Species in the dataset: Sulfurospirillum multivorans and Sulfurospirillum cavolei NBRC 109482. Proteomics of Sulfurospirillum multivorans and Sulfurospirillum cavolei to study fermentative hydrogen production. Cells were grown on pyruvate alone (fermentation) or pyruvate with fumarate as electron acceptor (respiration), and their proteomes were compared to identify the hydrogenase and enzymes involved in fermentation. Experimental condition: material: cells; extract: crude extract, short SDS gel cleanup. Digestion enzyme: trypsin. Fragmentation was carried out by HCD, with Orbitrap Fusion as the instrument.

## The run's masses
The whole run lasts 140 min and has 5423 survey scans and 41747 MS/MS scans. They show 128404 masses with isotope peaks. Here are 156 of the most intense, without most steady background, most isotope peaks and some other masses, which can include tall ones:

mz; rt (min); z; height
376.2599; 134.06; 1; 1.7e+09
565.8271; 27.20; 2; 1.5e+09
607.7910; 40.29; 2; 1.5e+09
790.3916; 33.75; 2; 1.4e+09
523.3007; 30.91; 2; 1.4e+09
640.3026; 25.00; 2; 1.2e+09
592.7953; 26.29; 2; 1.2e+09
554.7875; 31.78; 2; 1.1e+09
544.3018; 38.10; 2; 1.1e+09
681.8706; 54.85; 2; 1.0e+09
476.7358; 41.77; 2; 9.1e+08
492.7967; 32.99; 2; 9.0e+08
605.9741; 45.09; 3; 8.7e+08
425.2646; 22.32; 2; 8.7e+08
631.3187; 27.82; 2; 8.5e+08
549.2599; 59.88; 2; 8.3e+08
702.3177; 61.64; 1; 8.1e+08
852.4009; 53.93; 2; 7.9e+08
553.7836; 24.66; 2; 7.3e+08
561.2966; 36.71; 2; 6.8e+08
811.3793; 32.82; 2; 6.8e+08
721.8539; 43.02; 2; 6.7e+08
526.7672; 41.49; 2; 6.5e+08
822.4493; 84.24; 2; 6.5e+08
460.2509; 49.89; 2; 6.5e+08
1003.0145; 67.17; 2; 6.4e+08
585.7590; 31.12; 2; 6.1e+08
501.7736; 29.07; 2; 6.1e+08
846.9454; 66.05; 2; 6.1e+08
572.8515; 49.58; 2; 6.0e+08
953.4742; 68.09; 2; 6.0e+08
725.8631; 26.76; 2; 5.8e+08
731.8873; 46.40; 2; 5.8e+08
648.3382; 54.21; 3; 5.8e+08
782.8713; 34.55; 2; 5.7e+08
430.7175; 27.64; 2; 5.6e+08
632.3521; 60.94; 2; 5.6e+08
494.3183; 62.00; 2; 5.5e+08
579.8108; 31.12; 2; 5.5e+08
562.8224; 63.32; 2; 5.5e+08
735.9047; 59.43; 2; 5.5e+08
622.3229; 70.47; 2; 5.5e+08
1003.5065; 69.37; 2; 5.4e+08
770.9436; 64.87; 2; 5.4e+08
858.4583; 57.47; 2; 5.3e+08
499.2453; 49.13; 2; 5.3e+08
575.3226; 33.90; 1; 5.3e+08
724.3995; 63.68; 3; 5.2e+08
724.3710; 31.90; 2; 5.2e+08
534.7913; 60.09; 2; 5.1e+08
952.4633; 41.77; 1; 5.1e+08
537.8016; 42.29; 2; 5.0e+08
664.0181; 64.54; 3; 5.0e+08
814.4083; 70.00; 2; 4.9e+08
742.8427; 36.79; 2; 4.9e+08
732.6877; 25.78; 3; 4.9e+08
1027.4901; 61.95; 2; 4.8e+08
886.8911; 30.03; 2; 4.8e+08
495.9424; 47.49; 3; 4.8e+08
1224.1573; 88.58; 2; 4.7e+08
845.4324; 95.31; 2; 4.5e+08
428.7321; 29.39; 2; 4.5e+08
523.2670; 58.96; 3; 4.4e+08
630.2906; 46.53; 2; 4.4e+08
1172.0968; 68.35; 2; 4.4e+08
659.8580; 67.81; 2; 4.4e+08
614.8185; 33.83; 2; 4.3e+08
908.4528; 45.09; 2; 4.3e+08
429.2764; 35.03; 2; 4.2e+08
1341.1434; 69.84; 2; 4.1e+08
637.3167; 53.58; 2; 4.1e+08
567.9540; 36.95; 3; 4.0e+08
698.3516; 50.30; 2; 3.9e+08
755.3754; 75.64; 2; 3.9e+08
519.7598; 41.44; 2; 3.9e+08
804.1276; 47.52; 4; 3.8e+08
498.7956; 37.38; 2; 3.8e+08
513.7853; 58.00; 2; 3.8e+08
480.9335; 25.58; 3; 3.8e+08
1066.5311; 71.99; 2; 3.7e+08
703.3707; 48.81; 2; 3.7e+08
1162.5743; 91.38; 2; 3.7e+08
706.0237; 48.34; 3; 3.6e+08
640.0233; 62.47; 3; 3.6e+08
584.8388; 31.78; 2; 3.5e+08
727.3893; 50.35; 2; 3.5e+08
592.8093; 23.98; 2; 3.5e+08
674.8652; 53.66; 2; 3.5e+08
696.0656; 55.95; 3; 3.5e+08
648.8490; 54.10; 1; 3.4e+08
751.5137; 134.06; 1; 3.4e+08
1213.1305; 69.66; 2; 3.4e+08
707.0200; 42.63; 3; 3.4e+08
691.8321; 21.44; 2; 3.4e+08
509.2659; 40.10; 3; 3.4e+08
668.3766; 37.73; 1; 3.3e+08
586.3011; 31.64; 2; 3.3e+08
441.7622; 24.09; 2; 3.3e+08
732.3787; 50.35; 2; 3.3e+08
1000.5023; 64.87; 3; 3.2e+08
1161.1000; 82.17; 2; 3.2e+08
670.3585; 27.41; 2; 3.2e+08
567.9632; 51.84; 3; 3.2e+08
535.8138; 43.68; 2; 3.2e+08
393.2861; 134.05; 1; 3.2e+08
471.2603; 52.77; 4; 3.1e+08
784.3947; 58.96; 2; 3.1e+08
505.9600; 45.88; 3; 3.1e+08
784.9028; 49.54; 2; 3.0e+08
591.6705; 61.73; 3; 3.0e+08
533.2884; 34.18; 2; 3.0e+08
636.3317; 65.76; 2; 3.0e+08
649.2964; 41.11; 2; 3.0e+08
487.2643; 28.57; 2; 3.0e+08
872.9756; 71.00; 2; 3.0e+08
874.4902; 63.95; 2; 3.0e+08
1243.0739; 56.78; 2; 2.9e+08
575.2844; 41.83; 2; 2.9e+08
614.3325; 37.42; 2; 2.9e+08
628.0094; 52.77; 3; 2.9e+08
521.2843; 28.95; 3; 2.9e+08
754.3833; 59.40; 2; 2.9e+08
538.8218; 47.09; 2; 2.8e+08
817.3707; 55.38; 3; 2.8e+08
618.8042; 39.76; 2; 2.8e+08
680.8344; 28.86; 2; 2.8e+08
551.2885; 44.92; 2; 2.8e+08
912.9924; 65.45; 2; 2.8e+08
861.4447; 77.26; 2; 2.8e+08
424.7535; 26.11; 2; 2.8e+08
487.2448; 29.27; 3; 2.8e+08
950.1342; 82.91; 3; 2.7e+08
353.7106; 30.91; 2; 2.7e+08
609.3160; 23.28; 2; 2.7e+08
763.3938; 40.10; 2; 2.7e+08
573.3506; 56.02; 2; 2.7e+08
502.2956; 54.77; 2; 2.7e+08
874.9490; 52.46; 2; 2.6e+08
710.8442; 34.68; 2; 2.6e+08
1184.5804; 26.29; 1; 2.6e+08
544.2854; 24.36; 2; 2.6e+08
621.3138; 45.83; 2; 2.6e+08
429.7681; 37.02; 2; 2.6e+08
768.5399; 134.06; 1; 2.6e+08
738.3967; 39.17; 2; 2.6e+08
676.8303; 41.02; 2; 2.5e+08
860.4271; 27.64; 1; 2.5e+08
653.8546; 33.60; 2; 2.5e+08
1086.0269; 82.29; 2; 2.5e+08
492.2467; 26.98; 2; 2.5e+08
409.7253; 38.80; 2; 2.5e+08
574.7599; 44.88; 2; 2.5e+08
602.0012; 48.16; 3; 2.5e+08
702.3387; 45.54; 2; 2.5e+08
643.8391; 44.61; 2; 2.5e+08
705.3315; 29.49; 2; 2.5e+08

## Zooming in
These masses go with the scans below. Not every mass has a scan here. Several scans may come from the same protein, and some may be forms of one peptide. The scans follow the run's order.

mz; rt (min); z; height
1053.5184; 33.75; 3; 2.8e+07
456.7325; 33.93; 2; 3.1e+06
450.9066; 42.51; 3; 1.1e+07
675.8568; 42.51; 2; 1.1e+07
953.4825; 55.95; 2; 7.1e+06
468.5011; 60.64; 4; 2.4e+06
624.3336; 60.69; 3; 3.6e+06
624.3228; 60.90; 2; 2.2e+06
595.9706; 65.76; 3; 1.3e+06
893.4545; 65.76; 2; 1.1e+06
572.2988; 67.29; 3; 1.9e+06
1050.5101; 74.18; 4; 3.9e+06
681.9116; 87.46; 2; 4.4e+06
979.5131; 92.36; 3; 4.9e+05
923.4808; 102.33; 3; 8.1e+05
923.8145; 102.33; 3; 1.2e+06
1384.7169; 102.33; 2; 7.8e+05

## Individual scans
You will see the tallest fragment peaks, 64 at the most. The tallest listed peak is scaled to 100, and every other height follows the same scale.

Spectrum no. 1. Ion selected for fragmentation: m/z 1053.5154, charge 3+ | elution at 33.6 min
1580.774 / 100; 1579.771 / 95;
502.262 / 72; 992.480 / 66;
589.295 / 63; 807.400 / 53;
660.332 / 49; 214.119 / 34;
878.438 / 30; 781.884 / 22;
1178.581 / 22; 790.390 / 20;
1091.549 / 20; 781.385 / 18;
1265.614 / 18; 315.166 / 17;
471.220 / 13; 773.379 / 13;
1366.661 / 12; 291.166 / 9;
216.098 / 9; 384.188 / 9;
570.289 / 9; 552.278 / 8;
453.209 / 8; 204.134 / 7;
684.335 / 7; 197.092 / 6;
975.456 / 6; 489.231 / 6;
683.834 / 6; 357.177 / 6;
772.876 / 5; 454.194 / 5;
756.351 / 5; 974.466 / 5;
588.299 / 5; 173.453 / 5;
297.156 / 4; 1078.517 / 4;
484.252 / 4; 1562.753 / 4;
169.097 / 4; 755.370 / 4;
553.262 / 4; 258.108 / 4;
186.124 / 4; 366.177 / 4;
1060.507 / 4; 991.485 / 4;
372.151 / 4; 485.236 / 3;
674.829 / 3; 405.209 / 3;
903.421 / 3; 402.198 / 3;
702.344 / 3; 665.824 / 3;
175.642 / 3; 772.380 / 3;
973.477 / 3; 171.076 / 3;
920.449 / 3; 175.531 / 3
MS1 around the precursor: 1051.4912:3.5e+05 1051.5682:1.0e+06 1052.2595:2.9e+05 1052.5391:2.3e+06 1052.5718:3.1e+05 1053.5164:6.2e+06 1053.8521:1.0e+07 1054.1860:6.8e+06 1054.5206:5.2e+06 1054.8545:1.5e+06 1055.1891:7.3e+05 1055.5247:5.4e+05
Peak labels: none made
Rank 1: no reliable match

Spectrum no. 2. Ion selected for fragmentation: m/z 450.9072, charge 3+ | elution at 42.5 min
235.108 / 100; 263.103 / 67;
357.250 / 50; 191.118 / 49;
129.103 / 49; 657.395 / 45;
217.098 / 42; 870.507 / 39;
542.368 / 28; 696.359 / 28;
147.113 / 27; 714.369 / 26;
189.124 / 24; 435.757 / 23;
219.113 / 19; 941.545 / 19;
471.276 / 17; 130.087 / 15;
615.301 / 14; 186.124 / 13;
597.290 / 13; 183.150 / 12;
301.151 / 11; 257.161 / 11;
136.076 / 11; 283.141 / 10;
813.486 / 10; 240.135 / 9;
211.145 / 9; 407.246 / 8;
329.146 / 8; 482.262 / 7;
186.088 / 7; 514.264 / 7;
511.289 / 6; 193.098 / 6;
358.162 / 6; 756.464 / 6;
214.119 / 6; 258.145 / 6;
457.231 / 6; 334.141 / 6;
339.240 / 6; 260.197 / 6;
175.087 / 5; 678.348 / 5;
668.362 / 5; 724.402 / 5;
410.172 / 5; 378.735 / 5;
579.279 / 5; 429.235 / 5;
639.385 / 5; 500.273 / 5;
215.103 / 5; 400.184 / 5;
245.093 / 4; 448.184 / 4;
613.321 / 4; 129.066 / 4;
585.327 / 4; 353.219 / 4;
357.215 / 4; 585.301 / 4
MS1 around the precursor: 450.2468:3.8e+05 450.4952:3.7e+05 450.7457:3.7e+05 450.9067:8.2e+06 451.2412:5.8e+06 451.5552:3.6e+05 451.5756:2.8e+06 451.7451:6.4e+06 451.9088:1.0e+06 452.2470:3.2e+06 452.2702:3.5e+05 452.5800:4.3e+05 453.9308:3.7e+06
Peak labels: int(AG) (129.066), y1-H2O (129.103), y1-NH3 (130.087), y1 (147.113), int(PI-CO) (183.150), int(AGG) (186.088), int(GK) (186.124), int(FA-CO) (191.118), int(PI) (211.145), int(GGV) (214.119), int(VD) (215.103), int(FA) (219.113), a2 (235.108), b2-H2O (245.093), y2 (260.197), b2 (263.103), int(DGK) (301.151), int(GGVD) (329.146), int(DFA) (334.141), y3-H2O (339.240), y3 (357.250), y7^2+ (378.735), y8^2+ (407.246), b3 (410.172), y9^2+ (435.757), y10^2+ (471.276), y5 (542.368), y6-H2O (639.385), y6 (657.395), y7 (756.464), y8 (813.486), y9 (870.507), y10 (941.545)
Rank 1: FDFAGGVDGKPIK
Reliability: near certain

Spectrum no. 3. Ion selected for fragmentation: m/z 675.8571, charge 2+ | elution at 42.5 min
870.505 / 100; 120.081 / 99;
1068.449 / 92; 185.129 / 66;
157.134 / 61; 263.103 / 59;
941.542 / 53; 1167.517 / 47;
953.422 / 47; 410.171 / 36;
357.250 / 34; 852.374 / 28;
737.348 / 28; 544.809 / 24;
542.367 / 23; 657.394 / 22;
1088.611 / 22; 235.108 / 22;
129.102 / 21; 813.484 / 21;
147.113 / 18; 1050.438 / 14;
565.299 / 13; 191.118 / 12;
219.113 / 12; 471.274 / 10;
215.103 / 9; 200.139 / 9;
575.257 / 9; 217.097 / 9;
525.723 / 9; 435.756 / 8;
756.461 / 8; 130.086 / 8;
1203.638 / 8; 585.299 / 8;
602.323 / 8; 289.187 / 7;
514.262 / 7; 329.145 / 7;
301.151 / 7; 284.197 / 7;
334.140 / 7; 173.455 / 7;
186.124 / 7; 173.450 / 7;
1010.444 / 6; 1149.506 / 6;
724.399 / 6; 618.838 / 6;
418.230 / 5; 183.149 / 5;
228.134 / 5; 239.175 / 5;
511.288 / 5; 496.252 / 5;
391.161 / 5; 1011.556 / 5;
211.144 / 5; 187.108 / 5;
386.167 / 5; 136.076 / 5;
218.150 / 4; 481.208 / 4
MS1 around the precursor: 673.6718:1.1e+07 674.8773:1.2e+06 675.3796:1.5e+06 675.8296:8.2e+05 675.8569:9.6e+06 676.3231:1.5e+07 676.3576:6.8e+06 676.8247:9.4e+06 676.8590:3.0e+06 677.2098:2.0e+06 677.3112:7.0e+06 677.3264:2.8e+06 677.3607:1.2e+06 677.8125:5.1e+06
Same neutral mass as scan 2, at another charge and at about the same time. The peaks in common include that scan's y5, y6, y7, y8, y9, y9^2+, y10 and y10^2+.
Peak labels: Imm-F (120.081), y1-H2O (129.102), y1-NH3 (130.086), y1 (147.113), int(PI-CO) (183.149), int(GK) (186.124), int(VD-CO) (187.108), int(FA-CO) (191.118), int(PI) (211.144), int(VD) (215.103), int(FA) (219.113), a2 (235.108), b2 (263.103), int(DGK) (301.151), int(GGVD) (329.145), int(DFA) (334.140), y3 (357.250), int(DFAG) (391.161), b3 (410.171), y9^2+ (435.756), y10^2+ (471.274), b4 (481.208), y5 (542.367), y11^2+ (544.809), y12^2+ (602.323), y6 (657.394), y7 (756.461), y8 (813.484), y9 (870.505), y10 (941.542), y11 (1088.611), y12 (1203.638)
Rank 1: FDFAGGVDGKPIK
Reliability: near certain

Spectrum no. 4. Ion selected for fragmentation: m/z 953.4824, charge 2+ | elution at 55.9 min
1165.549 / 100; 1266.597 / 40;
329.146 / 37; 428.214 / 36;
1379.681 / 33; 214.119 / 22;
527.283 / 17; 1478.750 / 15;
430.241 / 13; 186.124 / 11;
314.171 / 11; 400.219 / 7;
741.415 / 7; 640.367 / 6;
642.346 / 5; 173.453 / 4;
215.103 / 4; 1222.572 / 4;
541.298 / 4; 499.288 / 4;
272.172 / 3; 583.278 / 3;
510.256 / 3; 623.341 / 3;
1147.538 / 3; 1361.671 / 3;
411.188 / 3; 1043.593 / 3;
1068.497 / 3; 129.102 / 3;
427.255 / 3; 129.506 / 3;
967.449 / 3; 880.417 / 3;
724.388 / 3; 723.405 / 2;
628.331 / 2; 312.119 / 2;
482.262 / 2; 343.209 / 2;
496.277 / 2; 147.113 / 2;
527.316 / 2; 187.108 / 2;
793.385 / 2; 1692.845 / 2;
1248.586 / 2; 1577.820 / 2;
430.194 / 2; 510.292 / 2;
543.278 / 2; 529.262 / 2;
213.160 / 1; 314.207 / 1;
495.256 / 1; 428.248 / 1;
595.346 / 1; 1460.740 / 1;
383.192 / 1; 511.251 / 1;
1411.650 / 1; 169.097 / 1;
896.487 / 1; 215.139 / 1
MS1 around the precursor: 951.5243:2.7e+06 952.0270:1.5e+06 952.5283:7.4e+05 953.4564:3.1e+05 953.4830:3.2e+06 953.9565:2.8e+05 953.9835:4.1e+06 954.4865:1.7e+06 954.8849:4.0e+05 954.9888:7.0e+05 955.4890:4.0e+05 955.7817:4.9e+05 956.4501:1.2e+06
Peak labels: int(AP) (169.097), a2 (186.124), int(VD-CO) (187.108), int(VL) (213.160), b2 (214.119), int(VD) (215.103), int(LT) (215.139), y2 (272.172), b3-NH3 (312.119), int(VDV) (314.171), int(VLT) (314.207), b3 (329.146), y3 (343.209), a4 (400.219), b4-NH3 (411.188), int(DVVL) (427.255), b4 (428.214), y4 (430.241), a5 (499.288), b5-NH3 (510.256), b5 (527.283), y11^2+ (583.278), b6-NH3 (623.341), b6 (640.367), b7-H2O (723.405), b7-NH3 (724.388), b7 (741.415), y7 (793.385), y8 (880.417), y9 (967.449), y10 (1068.497), y11-H2O (1147.538), y11 (1165.549), y12-H2O (1248.586), y12 (1266.597), y13 (1379.681), y14-H2O (1460.740), y14 (1478.750), y15 (1577.820), y16 (1692.845)
Rank 1: NVDVVLTPTSSTFDSAPR
Reliability: near certain

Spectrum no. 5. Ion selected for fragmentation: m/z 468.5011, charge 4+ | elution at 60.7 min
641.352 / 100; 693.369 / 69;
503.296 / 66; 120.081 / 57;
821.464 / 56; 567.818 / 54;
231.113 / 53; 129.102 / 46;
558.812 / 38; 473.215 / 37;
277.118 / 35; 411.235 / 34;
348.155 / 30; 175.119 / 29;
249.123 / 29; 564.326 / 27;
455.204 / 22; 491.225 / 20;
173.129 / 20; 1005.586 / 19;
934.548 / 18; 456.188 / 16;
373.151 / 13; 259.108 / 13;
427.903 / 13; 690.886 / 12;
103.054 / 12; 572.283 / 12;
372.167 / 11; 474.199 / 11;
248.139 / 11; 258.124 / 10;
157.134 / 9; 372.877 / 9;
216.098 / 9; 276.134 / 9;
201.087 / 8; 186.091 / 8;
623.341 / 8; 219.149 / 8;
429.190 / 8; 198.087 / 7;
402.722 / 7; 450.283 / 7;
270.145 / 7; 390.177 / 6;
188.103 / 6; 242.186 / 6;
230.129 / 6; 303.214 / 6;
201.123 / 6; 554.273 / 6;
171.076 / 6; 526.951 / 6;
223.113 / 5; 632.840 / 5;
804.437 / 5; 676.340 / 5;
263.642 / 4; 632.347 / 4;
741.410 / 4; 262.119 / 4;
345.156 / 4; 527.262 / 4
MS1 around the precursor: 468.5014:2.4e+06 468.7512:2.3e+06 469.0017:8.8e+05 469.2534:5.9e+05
Peak labels: Imm-F (120.081), int(TV-CO) (173.129), y1 (175.119), int(NT-CO) (188.103), int(NT-H2O) (198.087), int(EA) (201.087), int(TV) (201.123), int(NT) (216.098), int(LK) (242.186), a2 (248.139), int(FE-CO) (249.123), b2-H2O (258.124), b2-NH3 (259.108), int(FN) (262.119), b2 (276.134), int(FE) (277.118), y2 (303.214), int(FEA) (348.155), b3-H2O (372.167), b3-NH3 (373.151), b3 (390.177), y6-NH3^2+ (402.722), y6^2+ (411.235), y10^3+ (427.903), y3 (450.283), b4-H2O (473.215), b4-NH3 (474.199), b4 (491.225), y8^2+ (503.296), y9-H2O^2+ (558.812), y4 (564.326), y9^2+ (567.818), b5-H2O (572.283), y10-H2O^2+ (632.347), y10-NH3^2+ (632.840), y10^2+ (641.352), y5-NH3 (676.340), y11^2+ (690.886), y5 (693.369), y12^2+ (741.410), y6-NH3 (804.437), y6 (821.464), y7 (934.548), y8 (1005.586)
Rank 1: QFNTVFEALKENFKR
Reliability: near certain

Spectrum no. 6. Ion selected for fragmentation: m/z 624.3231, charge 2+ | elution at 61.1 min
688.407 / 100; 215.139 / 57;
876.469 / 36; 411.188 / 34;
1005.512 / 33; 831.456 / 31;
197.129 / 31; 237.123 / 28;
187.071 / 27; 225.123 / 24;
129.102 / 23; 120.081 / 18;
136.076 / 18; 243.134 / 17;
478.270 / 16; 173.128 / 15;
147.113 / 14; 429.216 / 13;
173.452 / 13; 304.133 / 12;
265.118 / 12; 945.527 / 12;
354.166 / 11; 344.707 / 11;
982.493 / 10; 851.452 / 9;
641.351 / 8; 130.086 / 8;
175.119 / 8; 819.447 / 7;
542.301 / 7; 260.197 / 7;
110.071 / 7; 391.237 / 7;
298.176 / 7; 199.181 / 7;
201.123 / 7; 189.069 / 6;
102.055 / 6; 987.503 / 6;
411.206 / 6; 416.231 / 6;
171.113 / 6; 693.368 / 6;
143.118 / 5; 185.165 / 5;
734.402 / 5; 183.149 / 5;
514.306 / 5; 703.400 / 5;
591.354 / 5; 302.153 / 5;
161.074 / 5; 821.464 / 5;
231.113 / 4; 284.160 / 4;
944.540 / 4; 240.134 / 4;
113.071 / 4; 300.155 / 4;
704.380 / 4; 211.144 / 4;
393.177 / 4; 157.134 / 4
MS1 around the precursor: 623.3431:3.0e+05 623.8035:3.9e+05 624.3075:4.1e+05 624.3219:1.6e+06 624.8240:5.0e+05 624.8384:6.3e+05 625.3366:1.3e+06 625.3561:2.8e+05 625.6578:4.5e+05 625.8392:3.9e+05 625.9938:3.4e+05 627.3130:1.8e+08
Peak labels: a1 (102.055), y1-H2O (129.102), y1-NH3 (130.086), y1 (147.113), int(GM-CO) (161.074), int(LS-CO) (173.128), int(PL-CO) (183.149), int(EG) (187.071), int(GM) (189.069), int(LS) (201.123), int(PL) (211.144), a2 (215.139), b2-H2O (225.123), b2 (243.134), y2 (260.197), int(PLS) (298.176), int(LEG) (300.155), y6^2+ (344.707), b3-H2O (354.166), y3 (391.237), b4-H2O (411.188), int(MPLS) (429.216), y4 (478.270), int(PLSMI) (542.301), y5 (591.354), y6 (688.407), y7 (819.447), y8 (876.469), y9-H2O (987.503), y9 (1005.512)
Rank 1: ELEGMPLSMIK
Reliability: near certain

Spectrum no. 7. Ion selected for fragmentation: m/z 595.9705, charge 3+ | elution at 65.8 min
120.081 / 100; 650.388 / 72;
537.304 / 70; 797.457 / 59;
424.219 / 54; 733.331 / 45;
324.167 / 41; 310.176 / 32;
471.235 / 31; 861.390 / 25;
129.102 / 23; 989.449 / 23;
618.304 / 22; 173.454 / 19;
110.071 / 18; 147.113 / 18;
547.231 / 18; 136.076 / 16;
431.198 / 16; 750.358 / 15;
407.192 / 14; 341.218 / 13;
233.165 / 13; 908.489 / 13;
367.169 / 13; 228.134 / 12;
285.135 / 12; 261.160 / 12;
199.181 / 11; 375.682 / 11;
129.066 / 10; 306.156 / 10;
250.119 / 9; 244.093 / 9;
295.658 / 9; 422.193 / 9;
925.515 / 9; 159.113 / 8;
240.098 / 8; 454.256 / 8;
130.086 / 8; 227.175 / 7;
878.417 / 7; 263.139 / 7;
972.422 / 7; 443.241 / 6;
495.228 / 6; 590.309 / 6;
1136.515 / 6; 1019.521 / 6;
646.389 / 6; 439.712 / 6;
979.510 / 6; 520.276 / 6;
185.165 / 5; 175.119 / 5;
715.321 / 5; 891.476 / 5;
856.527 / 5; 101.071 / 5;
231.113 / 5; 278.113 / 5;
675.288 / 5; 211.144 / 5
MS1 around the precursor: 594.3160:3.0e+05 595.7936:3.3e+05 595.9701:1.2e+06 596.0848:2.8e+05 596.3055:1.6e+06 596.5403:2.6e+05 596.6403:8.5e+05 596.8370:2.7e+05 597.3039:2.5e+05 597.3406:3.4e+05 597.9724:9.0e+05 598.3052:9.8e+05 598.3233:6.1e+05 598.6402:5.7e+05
Peak labels: Imm-Q (101.071), Imm-H (110.071), Imm-F (120.081), y1-H2O (129.102), y1-NH3 (130.086), Imm-Y (136.076), y1 (147.113), a2 (159.113), int(LI-CO) (199.181), int(LI) (227.175), int(IN) (228.134), int(FL-CO) (233.165), int(DQ) (244.093), int(NY-CO) (250.119), int(FL) (261.160), int(NY) (278.113), int(HF) (285.135), b3-H2O (306.156), y2 (310.176), b3 (324.167), int(LIN) (341.218), b6^2+ (367.169), y3-NH3 (407.192), b7-H2O^2+ (422.193), y3 (424.219), b7^2+ (431.198), a4 (443.241), b4 (471.235), b8^2+ (495.228), y4-NH3 (520.276), y4 (537.304), int(HFFD) (547.231), a5 (590.309), b5 (618.304), y5 (650.388), b6-H2O (715.321), b6 (733.331), y6 (797.457), b7 (861.390), y7-NH3 (908.489), y7 (925.515), b8-NH3 (972.422), b8 (989.449), b9 (1136.515)
Rank 1: SVHFFDQQFLINYK
Reliability: near certain

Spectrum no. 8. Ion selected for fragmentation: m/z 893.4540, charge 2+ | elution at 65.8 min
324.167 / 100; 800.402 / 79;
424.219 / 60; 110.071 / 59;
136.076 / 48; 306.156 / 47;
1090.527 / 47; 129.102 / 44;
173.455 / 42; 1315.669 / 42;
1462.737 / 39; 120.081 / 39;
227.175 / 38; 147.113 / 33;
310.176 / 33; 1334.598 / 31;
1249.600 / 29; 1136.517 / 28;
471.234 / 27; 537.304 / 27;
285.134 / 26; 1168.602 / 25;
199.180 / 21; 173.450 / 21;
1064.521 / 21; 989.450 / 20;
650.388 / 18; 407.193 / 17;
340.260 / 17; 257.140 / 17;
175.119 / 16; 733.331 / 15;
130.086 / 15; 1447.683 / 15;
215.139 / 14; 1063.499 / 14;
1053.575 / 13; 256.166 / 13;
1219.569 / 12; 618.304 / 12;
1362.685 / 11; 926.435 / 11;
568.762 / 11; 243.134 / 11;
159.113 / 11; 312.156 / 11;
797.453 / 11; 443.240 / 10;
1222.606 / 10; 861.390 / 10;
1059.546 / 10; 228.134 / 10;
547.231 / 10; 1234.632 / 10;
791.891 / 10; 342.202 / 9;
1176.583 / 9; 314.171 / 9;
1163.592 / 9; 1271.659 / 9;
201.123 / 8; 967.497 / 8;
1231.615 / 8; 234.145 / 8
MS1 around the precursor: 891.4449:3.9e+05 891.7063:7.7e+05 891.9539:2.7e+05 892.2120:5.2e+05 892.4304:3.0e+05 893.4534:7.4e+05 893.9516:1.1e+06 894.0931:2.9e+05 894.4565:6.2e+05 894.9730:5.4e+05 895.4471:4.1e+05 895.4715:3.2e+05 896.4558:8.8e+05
The same neutral mass as scan 7, at another charge and at about the same time. Shared peaks include scan 7's b8, b9, y1, y2, y3, y4, y5 and y6.
Peak labels: Imm-H (110.071), Imm-F (120.081), y1-H2O (129.102), y1-NH3 (130.086), Imm-Y (136.076), y1 (147.113), a2 (159.113), int(LI-CO) (199.180), int(LI) (227.175), int(IN) (228.134), int(HF-CO) (257.140), int(HF) (285.134), b3-H2O (306.156), y2 (310.176), b3 (324.167), y3-NH3 (407.193), y3 (424.219), a4 (443.240), b4 (471.234), y4 (537.304), int(HFFD) (547.231), b9^2+ (568.762), b5 (618.304), y5 (650.388), b6 (733.331), y12-NH3^2+ (791.891), y6 (797.453), y12^2+ (800.402), b7 (861.390), b8 (989.450), y8 (1053.575), b9 (1136.517), y9 (1168.602), b10 (1249.600), y10 (1315.669), b11 (1362.685), y11 (1462.737)
Rank 1: SVHFFDQQFLINYK
Reliability: near certain

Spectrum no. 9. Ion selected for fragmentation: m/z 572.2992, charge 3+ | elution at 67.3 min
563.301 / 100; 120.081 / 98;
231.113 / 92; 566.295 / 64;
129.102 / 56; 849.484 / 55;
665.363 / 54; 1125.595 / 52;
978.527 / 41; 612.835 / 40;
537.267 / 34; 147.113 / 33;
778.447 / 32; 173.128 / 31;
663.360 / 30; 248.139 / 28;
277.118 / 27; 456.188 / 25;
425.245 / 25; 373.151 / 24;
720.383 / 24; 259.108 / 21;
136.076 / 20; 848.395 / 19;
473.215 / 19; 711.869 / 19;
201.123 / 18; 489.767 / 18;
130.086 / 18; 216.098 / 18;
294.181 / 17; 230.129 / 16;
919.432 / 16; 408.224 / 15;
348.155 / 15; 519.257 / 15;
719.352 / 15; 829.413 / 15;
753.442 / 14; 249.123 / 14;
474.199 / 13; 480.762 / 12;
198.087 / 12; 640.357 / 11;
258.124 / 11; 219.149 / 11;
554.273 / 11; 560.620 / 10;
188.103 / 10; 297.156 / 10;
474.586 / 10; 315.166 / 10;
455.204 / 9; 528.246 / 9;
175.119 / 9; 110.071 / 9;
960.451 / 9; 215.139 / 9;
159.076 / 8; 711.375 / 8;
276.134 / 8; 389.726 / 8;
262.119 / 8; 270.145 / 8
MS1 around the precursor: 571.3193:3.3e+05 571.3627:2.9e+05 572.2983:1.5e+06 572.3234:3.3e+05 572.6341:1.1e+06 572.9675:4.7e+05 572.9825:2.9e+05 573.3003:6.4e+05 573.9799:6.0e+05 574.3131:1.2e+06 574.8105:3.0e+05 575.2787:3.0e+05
Against scan 5, the neutral mass is about 156.10 Da lighter. The peaks in common include scan 5's b2. Shifted by that mass: that scan's y2 to 147.113 (y1 here), y3 to 294.181 (y2 here), y4 to 408.224 (y3 here), y5 to 537.267 (y4 here), y6 to 665.363 (y5 here).
Peak labels: Imm-F (120.081), y1-H2O (129.102), y1-NH3 (130.086), y1 (147.113), int(TV-CO) (173.128), int(NT-CO) (188.103), int(NT-H2O) (198.087), int(TV) (201.123), int(NT) (216.098), a2 (248.139), int(FE-CO) (249.123), b2-H2O (258.124), b2-NH3 (259.108), int(FN) (262.119), b2 (276.134), int(FE) (277.118), y2 (294.181), int(NTV-H2O) (297.156), int(NTV) (315.166), int(FEA) (348.155), b3-NH3 (373.151), y6^2+ (389.726), y3 (408.224), y7^2+ (425.245), b4-H2O (473.215), b4-NH3 (474.199), y8-H2O^2+ (480.762), y8^2+ (489.767), y4-H2O (519.257), y4 (537.267), y9^2+ (563.301), prec-H2O^3+ (566.295), y10^2+ (612.835), y11^2+ (663.360), y5 (665.363), y12-H2O^2+ (711.375), y12-NH3^2+ (711.869), b6-H2O (719.352), y12^2+ (720.383), y6 (778.447), b7-H2O (848.395), y7 (849.484), b8-H2O (919.432), y8 (978.527), y9 (1125.595)
Rank 1: QFNTVFEALKENFK
Reliability: near certain

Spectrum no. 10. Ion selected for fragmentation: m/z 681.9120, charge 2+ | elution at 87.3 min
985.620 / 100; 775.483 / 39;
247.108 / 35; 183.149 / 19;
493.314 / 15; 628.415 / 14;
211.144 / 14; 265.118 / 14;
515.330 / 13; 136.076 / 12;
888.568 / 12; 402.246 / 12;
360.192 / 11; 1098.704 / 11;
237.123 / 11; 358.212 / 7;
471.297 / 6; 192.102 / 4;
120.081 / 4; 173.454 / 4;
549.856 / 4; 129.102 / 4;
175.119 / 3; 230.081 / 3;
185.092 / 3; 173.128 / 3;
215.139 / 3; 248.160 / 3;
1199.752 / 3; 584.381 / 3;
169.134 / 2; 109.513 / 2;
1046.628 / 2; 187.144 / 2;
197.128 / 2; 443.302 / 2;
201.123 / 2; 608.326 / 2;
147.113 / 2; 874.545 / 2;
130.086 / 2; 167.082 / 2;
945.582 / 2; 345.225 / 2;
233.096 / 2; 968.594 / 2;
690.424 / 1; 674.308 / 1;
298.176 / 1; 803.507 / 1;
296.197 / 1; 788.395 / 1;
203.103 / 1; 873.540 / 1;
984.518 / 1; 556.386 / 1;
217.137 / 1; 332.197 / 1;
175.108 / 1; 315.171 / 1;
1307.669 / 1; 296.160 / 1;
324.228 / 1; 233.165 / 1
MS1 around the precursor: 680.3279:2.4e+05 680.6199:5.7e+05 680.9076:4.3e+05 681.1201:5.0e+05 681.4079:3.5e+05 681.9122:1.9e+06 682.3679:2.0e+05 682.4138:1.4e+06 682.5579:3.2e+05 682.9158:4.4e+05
Peak labels: Imm-F (120.081), Imm-Y (136.076), y1 (175.119), int(LP-CO) (183.149), int(TL-CO) (187.144), int(TL-H2O) (197.128), int(LP) (211.144), int(TL) (215.139), a2 (237.123), b2-H2O (247.108), b2 (265.118), int(LPI) (324.228), y3 (345.225), int(PIF) (358.212), b3-H2O (360.192), y4 (402.246), int(LPIF) (471.297), y9^2+ (493.314), y5 (515.330), y10^2+ (549.856), int(PIFLL) (584.381), y6 (628.415), y7 (775.483), y8 (888.568), y9-NH3 (968.594), y9 (985.620), y10 (1098.704), y11 (1199.752)
Rank 1: YTLPIFLLGGIR
Reliability: near certain

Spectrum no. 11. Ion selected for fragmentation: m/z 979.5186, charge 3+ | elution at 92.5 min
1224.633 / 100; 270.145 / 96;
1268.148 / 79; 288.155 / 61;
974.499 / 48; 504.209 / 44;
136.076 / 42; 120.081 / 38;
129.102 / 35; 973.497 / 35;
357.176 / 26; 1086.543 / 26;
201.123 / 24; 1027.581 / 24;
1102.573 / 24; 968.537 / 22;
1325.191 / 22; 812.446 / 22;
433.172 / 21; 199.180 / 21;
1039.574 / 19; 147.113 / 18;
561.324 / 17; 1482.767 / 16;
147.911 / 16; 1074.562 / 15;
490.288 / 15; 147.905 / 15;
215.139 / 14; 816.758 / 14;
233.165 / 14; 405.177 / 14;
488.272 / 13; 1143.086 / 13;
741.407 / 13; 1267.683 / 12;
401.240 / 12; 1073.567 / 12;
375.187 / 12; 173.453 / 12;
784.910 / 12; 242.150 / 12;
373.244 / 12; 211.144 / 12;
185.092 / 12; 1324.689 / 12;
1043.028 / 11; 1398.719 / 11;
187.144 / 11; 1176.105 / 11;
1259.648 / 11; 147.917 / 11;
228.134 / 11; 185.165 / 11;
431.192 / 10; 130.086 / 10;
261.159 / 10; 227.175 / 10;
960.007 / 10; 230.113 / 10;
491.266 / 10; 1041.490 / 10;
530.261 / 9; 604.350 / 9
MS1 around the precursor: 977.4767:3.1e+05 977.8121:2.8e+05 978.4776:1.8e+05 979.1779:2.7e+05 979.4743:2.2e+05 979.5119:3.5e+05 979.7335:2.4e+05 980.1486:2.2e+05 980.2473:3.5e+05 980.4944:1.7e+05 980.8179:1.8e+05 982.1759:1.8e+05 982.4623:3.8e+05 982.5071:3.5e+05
Peak labels: Imm-F (120.081), y1-H2O (129.102), y1-NH3 (130.086), y1 (147.113), int(SP) (185.092), int(LT-CO) (187.144), int(LI-CO) (199.180), int(SL) (201.123), int(LT) (215.139), int(LI) (227.175), b3-H2O (270.145), b3 (288.155), a4 (373.244), b4 (401.240), int(PFGE) (431.192), b5 (488.272), y4 (490.288), int(PFGEV) (530.261), y5 (561.324), y17^2+ (960.007), prec-NH3^3+ (973.497), y20^2+ (1102.573), y21^2+ (1176.105), y22^2+ (1224.633), b12 (1259.648), y23^2+ (1268.148), y24^2+ (1324.689), y24^2+ M+1 (1325.191)
Rank 1: SSLISPFGEVELTLGDKEEMLVATLEK via the M+1 peak
Reliability: very likely

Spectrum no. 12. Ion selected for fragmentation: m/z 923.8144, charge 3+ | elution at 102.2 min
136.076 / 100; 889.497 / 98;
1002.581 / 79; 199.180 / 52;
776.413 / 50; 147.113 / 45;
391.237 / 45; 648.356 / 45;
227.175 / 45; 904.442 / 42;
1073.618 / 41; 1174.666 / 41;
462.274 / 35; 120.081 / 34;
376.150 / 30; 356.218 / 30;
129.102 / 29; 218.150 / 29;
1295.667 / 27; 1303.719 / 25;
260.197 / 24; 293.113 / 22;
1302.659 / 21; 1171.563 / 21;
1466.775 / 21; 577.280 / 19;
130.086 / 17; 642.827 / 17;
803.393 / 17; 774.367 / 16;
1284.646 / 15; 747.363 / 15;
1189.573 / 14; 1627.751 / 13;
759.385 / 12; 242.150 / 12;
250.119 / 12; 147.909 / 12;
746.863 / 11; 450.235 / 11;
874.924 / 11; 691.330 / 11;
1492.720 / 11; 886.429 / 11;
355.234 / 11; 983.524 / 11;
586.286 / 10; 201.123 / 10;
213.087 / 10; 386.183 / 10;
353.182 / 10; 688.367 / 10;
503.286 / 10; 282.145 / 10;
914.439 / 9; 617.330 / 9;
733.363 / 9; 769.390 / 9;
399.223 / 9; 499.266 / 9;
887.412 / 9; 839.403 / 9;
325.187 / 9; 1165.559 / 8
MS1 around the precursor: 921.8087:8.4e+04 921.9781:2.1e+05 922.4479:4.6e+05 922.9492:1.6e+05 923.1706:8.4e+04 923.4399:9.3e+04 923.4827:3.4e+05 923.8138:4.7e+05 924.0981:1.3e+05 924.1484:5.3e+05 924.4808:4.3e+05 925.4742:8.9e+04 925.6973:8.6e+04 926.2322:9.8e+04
Peak labels: Imm-F (120.081), y1-H2O (129.102), y1-NH3 (130.086), Imm-Y (136.076), y1 (147.113), a2 (199.180), int(SL) (201.123), b2 (227.175), int(IQ) (242.150), y2 (260.197), int(YE) (293.113), int(IIQ) (355.234), b3 (356.218), int(QWA) (386.183), y3 (391.237), int(PTSL) (399.223), y4 (462.274), int(IQWA) (499.266), b4 (503.286), b5 (617.330), y5 (648.356), b6 (688.367), int(PTSLYE) (691.330), y6-NH3 (759.385), y6 (776.413), b7 (803.393), b8-H2O (886.429), b8-NH3 (887.412), y7 (889.497), b8 (904.442), y17^2+ (983.524), y8 (1002.581), y9 (1073.618), b11-H2O (1171.563), y10 (1174.666), b11 (1189.573), b12-H2O (1284.646), b12 (1302.659), y11 (1303.719), y12 (1466.775)
Rank 1: LIEFNADTPTSLYETAIIQWAMLK via the M+1 peak
Reliability: near certain

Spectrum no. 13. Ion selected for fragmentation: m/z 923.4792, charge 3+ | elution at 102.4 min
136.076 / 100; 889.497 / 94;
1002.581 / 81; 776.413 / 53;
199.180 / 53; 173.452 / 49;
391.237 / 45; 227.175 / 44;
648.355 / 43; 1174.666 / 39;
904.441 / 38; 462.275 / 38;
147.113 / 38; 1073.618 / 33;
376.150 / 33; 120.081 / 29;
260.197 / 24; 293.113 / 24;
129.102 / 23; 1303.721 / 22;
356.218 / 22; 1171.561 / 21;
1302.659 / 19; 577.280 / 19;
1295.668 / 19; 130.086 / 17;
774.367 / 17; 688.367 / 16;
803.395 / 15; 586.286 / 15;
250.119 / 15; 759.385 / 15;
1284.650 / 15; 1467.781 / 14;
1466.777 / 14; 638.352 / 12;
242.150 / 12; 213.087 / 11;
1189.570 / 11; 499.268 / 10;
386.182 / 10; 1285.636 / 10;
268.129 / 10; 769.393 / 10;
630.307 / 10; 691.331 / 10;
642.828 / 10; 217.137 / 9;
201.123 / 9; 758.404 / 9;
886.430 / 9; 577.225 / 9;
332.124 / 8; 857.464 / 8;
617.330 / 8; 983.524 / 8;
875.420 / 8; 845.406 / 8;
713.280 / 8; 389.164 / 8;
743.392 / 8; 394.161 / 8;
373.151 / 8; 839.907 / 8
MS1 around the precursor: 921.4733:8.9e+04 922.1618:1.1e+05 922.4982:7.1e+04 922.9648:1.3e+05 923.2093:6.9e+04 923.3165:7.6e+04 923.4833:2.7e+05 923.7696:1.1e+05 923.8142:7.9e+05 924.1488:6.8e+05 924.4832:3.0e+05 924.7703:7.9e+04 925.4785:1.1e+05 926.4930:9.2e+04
Peak labels: Imm-F (120.081), y1-H2O (129.102), y1-NH3 (130.086), Imm-Y (136.076), y1 (147.113), a2 (199.180), int(SL) (201.123), b2 (227.175), int(IQ) (242.150), y2 (260.197), int(YE) (293.113), b3 (356.218), int(YET-H2O) (376.150), int(QWA) (386.182), int(WAM) (389.164), y3 (391.237), int(YET) (394.161), y4 (462.275), int(IQWA) (499.268), b5 (617.330), y5 (648.355), b6 (688.367), int(PTSLYE) (691.331), y6-NH3 (759.385), y6 (776.413), b7 (803.395), b8-H2O (886.430), y7 (889.497), b8 (904.441), y17^2+ (983.524), y8 (1002.581), y9 (1073.618), b11-H2O (1171.561), y10 (1174.666), b11 (1189.570), b12-H2O (1284.650), b12-NH3 (1285.636), b12 (1302.659), y12 (1466.777), y12 M+1 (1467.781)
Rank 1: LIEFNADTPTSLYETAIIQWAMLK
Reliability: near certain

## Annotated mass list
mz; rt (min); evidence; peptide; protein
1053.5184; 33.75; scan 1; unknown; -
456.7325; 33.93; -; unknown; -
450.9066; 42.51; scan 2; FDFAGGVDGKPIK; Glutathionylspermidine synthetase (A0AA86AL19)
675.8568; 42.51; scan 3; FDFAGGVDGKPIK; Glutathionylspermidine synthetase (A0AA86AL19)
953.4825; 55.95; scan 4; NVDVVLTPTSSTFDSAPR; Nitrilase superfamily protein (A0AA86DXE0)
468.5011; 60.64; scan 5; QFNTVFEALKENFKR; Glutathionylspermidine synthetase (A0AA86AL19)
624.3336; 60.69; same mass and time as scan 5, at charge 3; QFNTVFEALKENFKR; Glutathionylspermidine synthetase (A0AA86AL19)
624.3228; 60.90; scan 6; ELEGMPLSMIK; Nitrilase superfamily protein (A0AA86DXE0)
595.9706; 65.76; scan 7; SVHFFDQQFLINYK; Nitrilase superfamily protein (A0AA86DXE0)
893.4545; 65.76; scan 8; SVHFFDQQFLINYK; Nitrilase superfamily protein (A0AA86DXE0)
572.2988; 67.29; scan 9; QFNTVFEALKENFK; Glutathionylspermidine synthetase (A0AA86AL19)
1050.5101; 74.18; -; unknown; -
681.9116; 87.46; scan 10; YTLPIFLLGGIR; Nitrilase superfamily protein (A0AA86DXE0)
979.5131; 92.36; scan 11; SSLISPFGEVELTLGDKEEMLVATLEK via the M+1 peak; Nitrilase superfamily protein (A0AA86DXE0)
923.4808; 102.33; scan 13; LIEFNADTPTSLYETAIIQWAMLK; Glutathionylspermidine synthetase (A0AA86AL19)
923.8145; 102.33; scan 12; LIEFNADTPTSLYETAIIQWAMLK via the M+1 peak; Glutathionylspermidine synthetase (A0AA86AL19)
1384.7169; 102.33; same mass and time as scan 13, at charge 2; LIEFNADTPTSLYETAIIQWAMLK; Glutathionylspermidine synthetase (A0AA86AL19)

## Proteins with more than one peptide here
- Scans 2, 3, 5, 9, 12 and 13: 4 peptides of Glutathionylspermidine synthetase (SMUL_0144, A0AA86AL19). These scans cover residues 100-136 and 145-159 of its 392 residues.
- Scans 4, 6, 7, 8, 10 and 11: 5 peptides of Nitrilase superfamily protein (SMUL_0659, A0AA86DXE0). These scans cover residues 46-56, 100-113, 128-139, 161-178 and 215-241 of its 263 residues.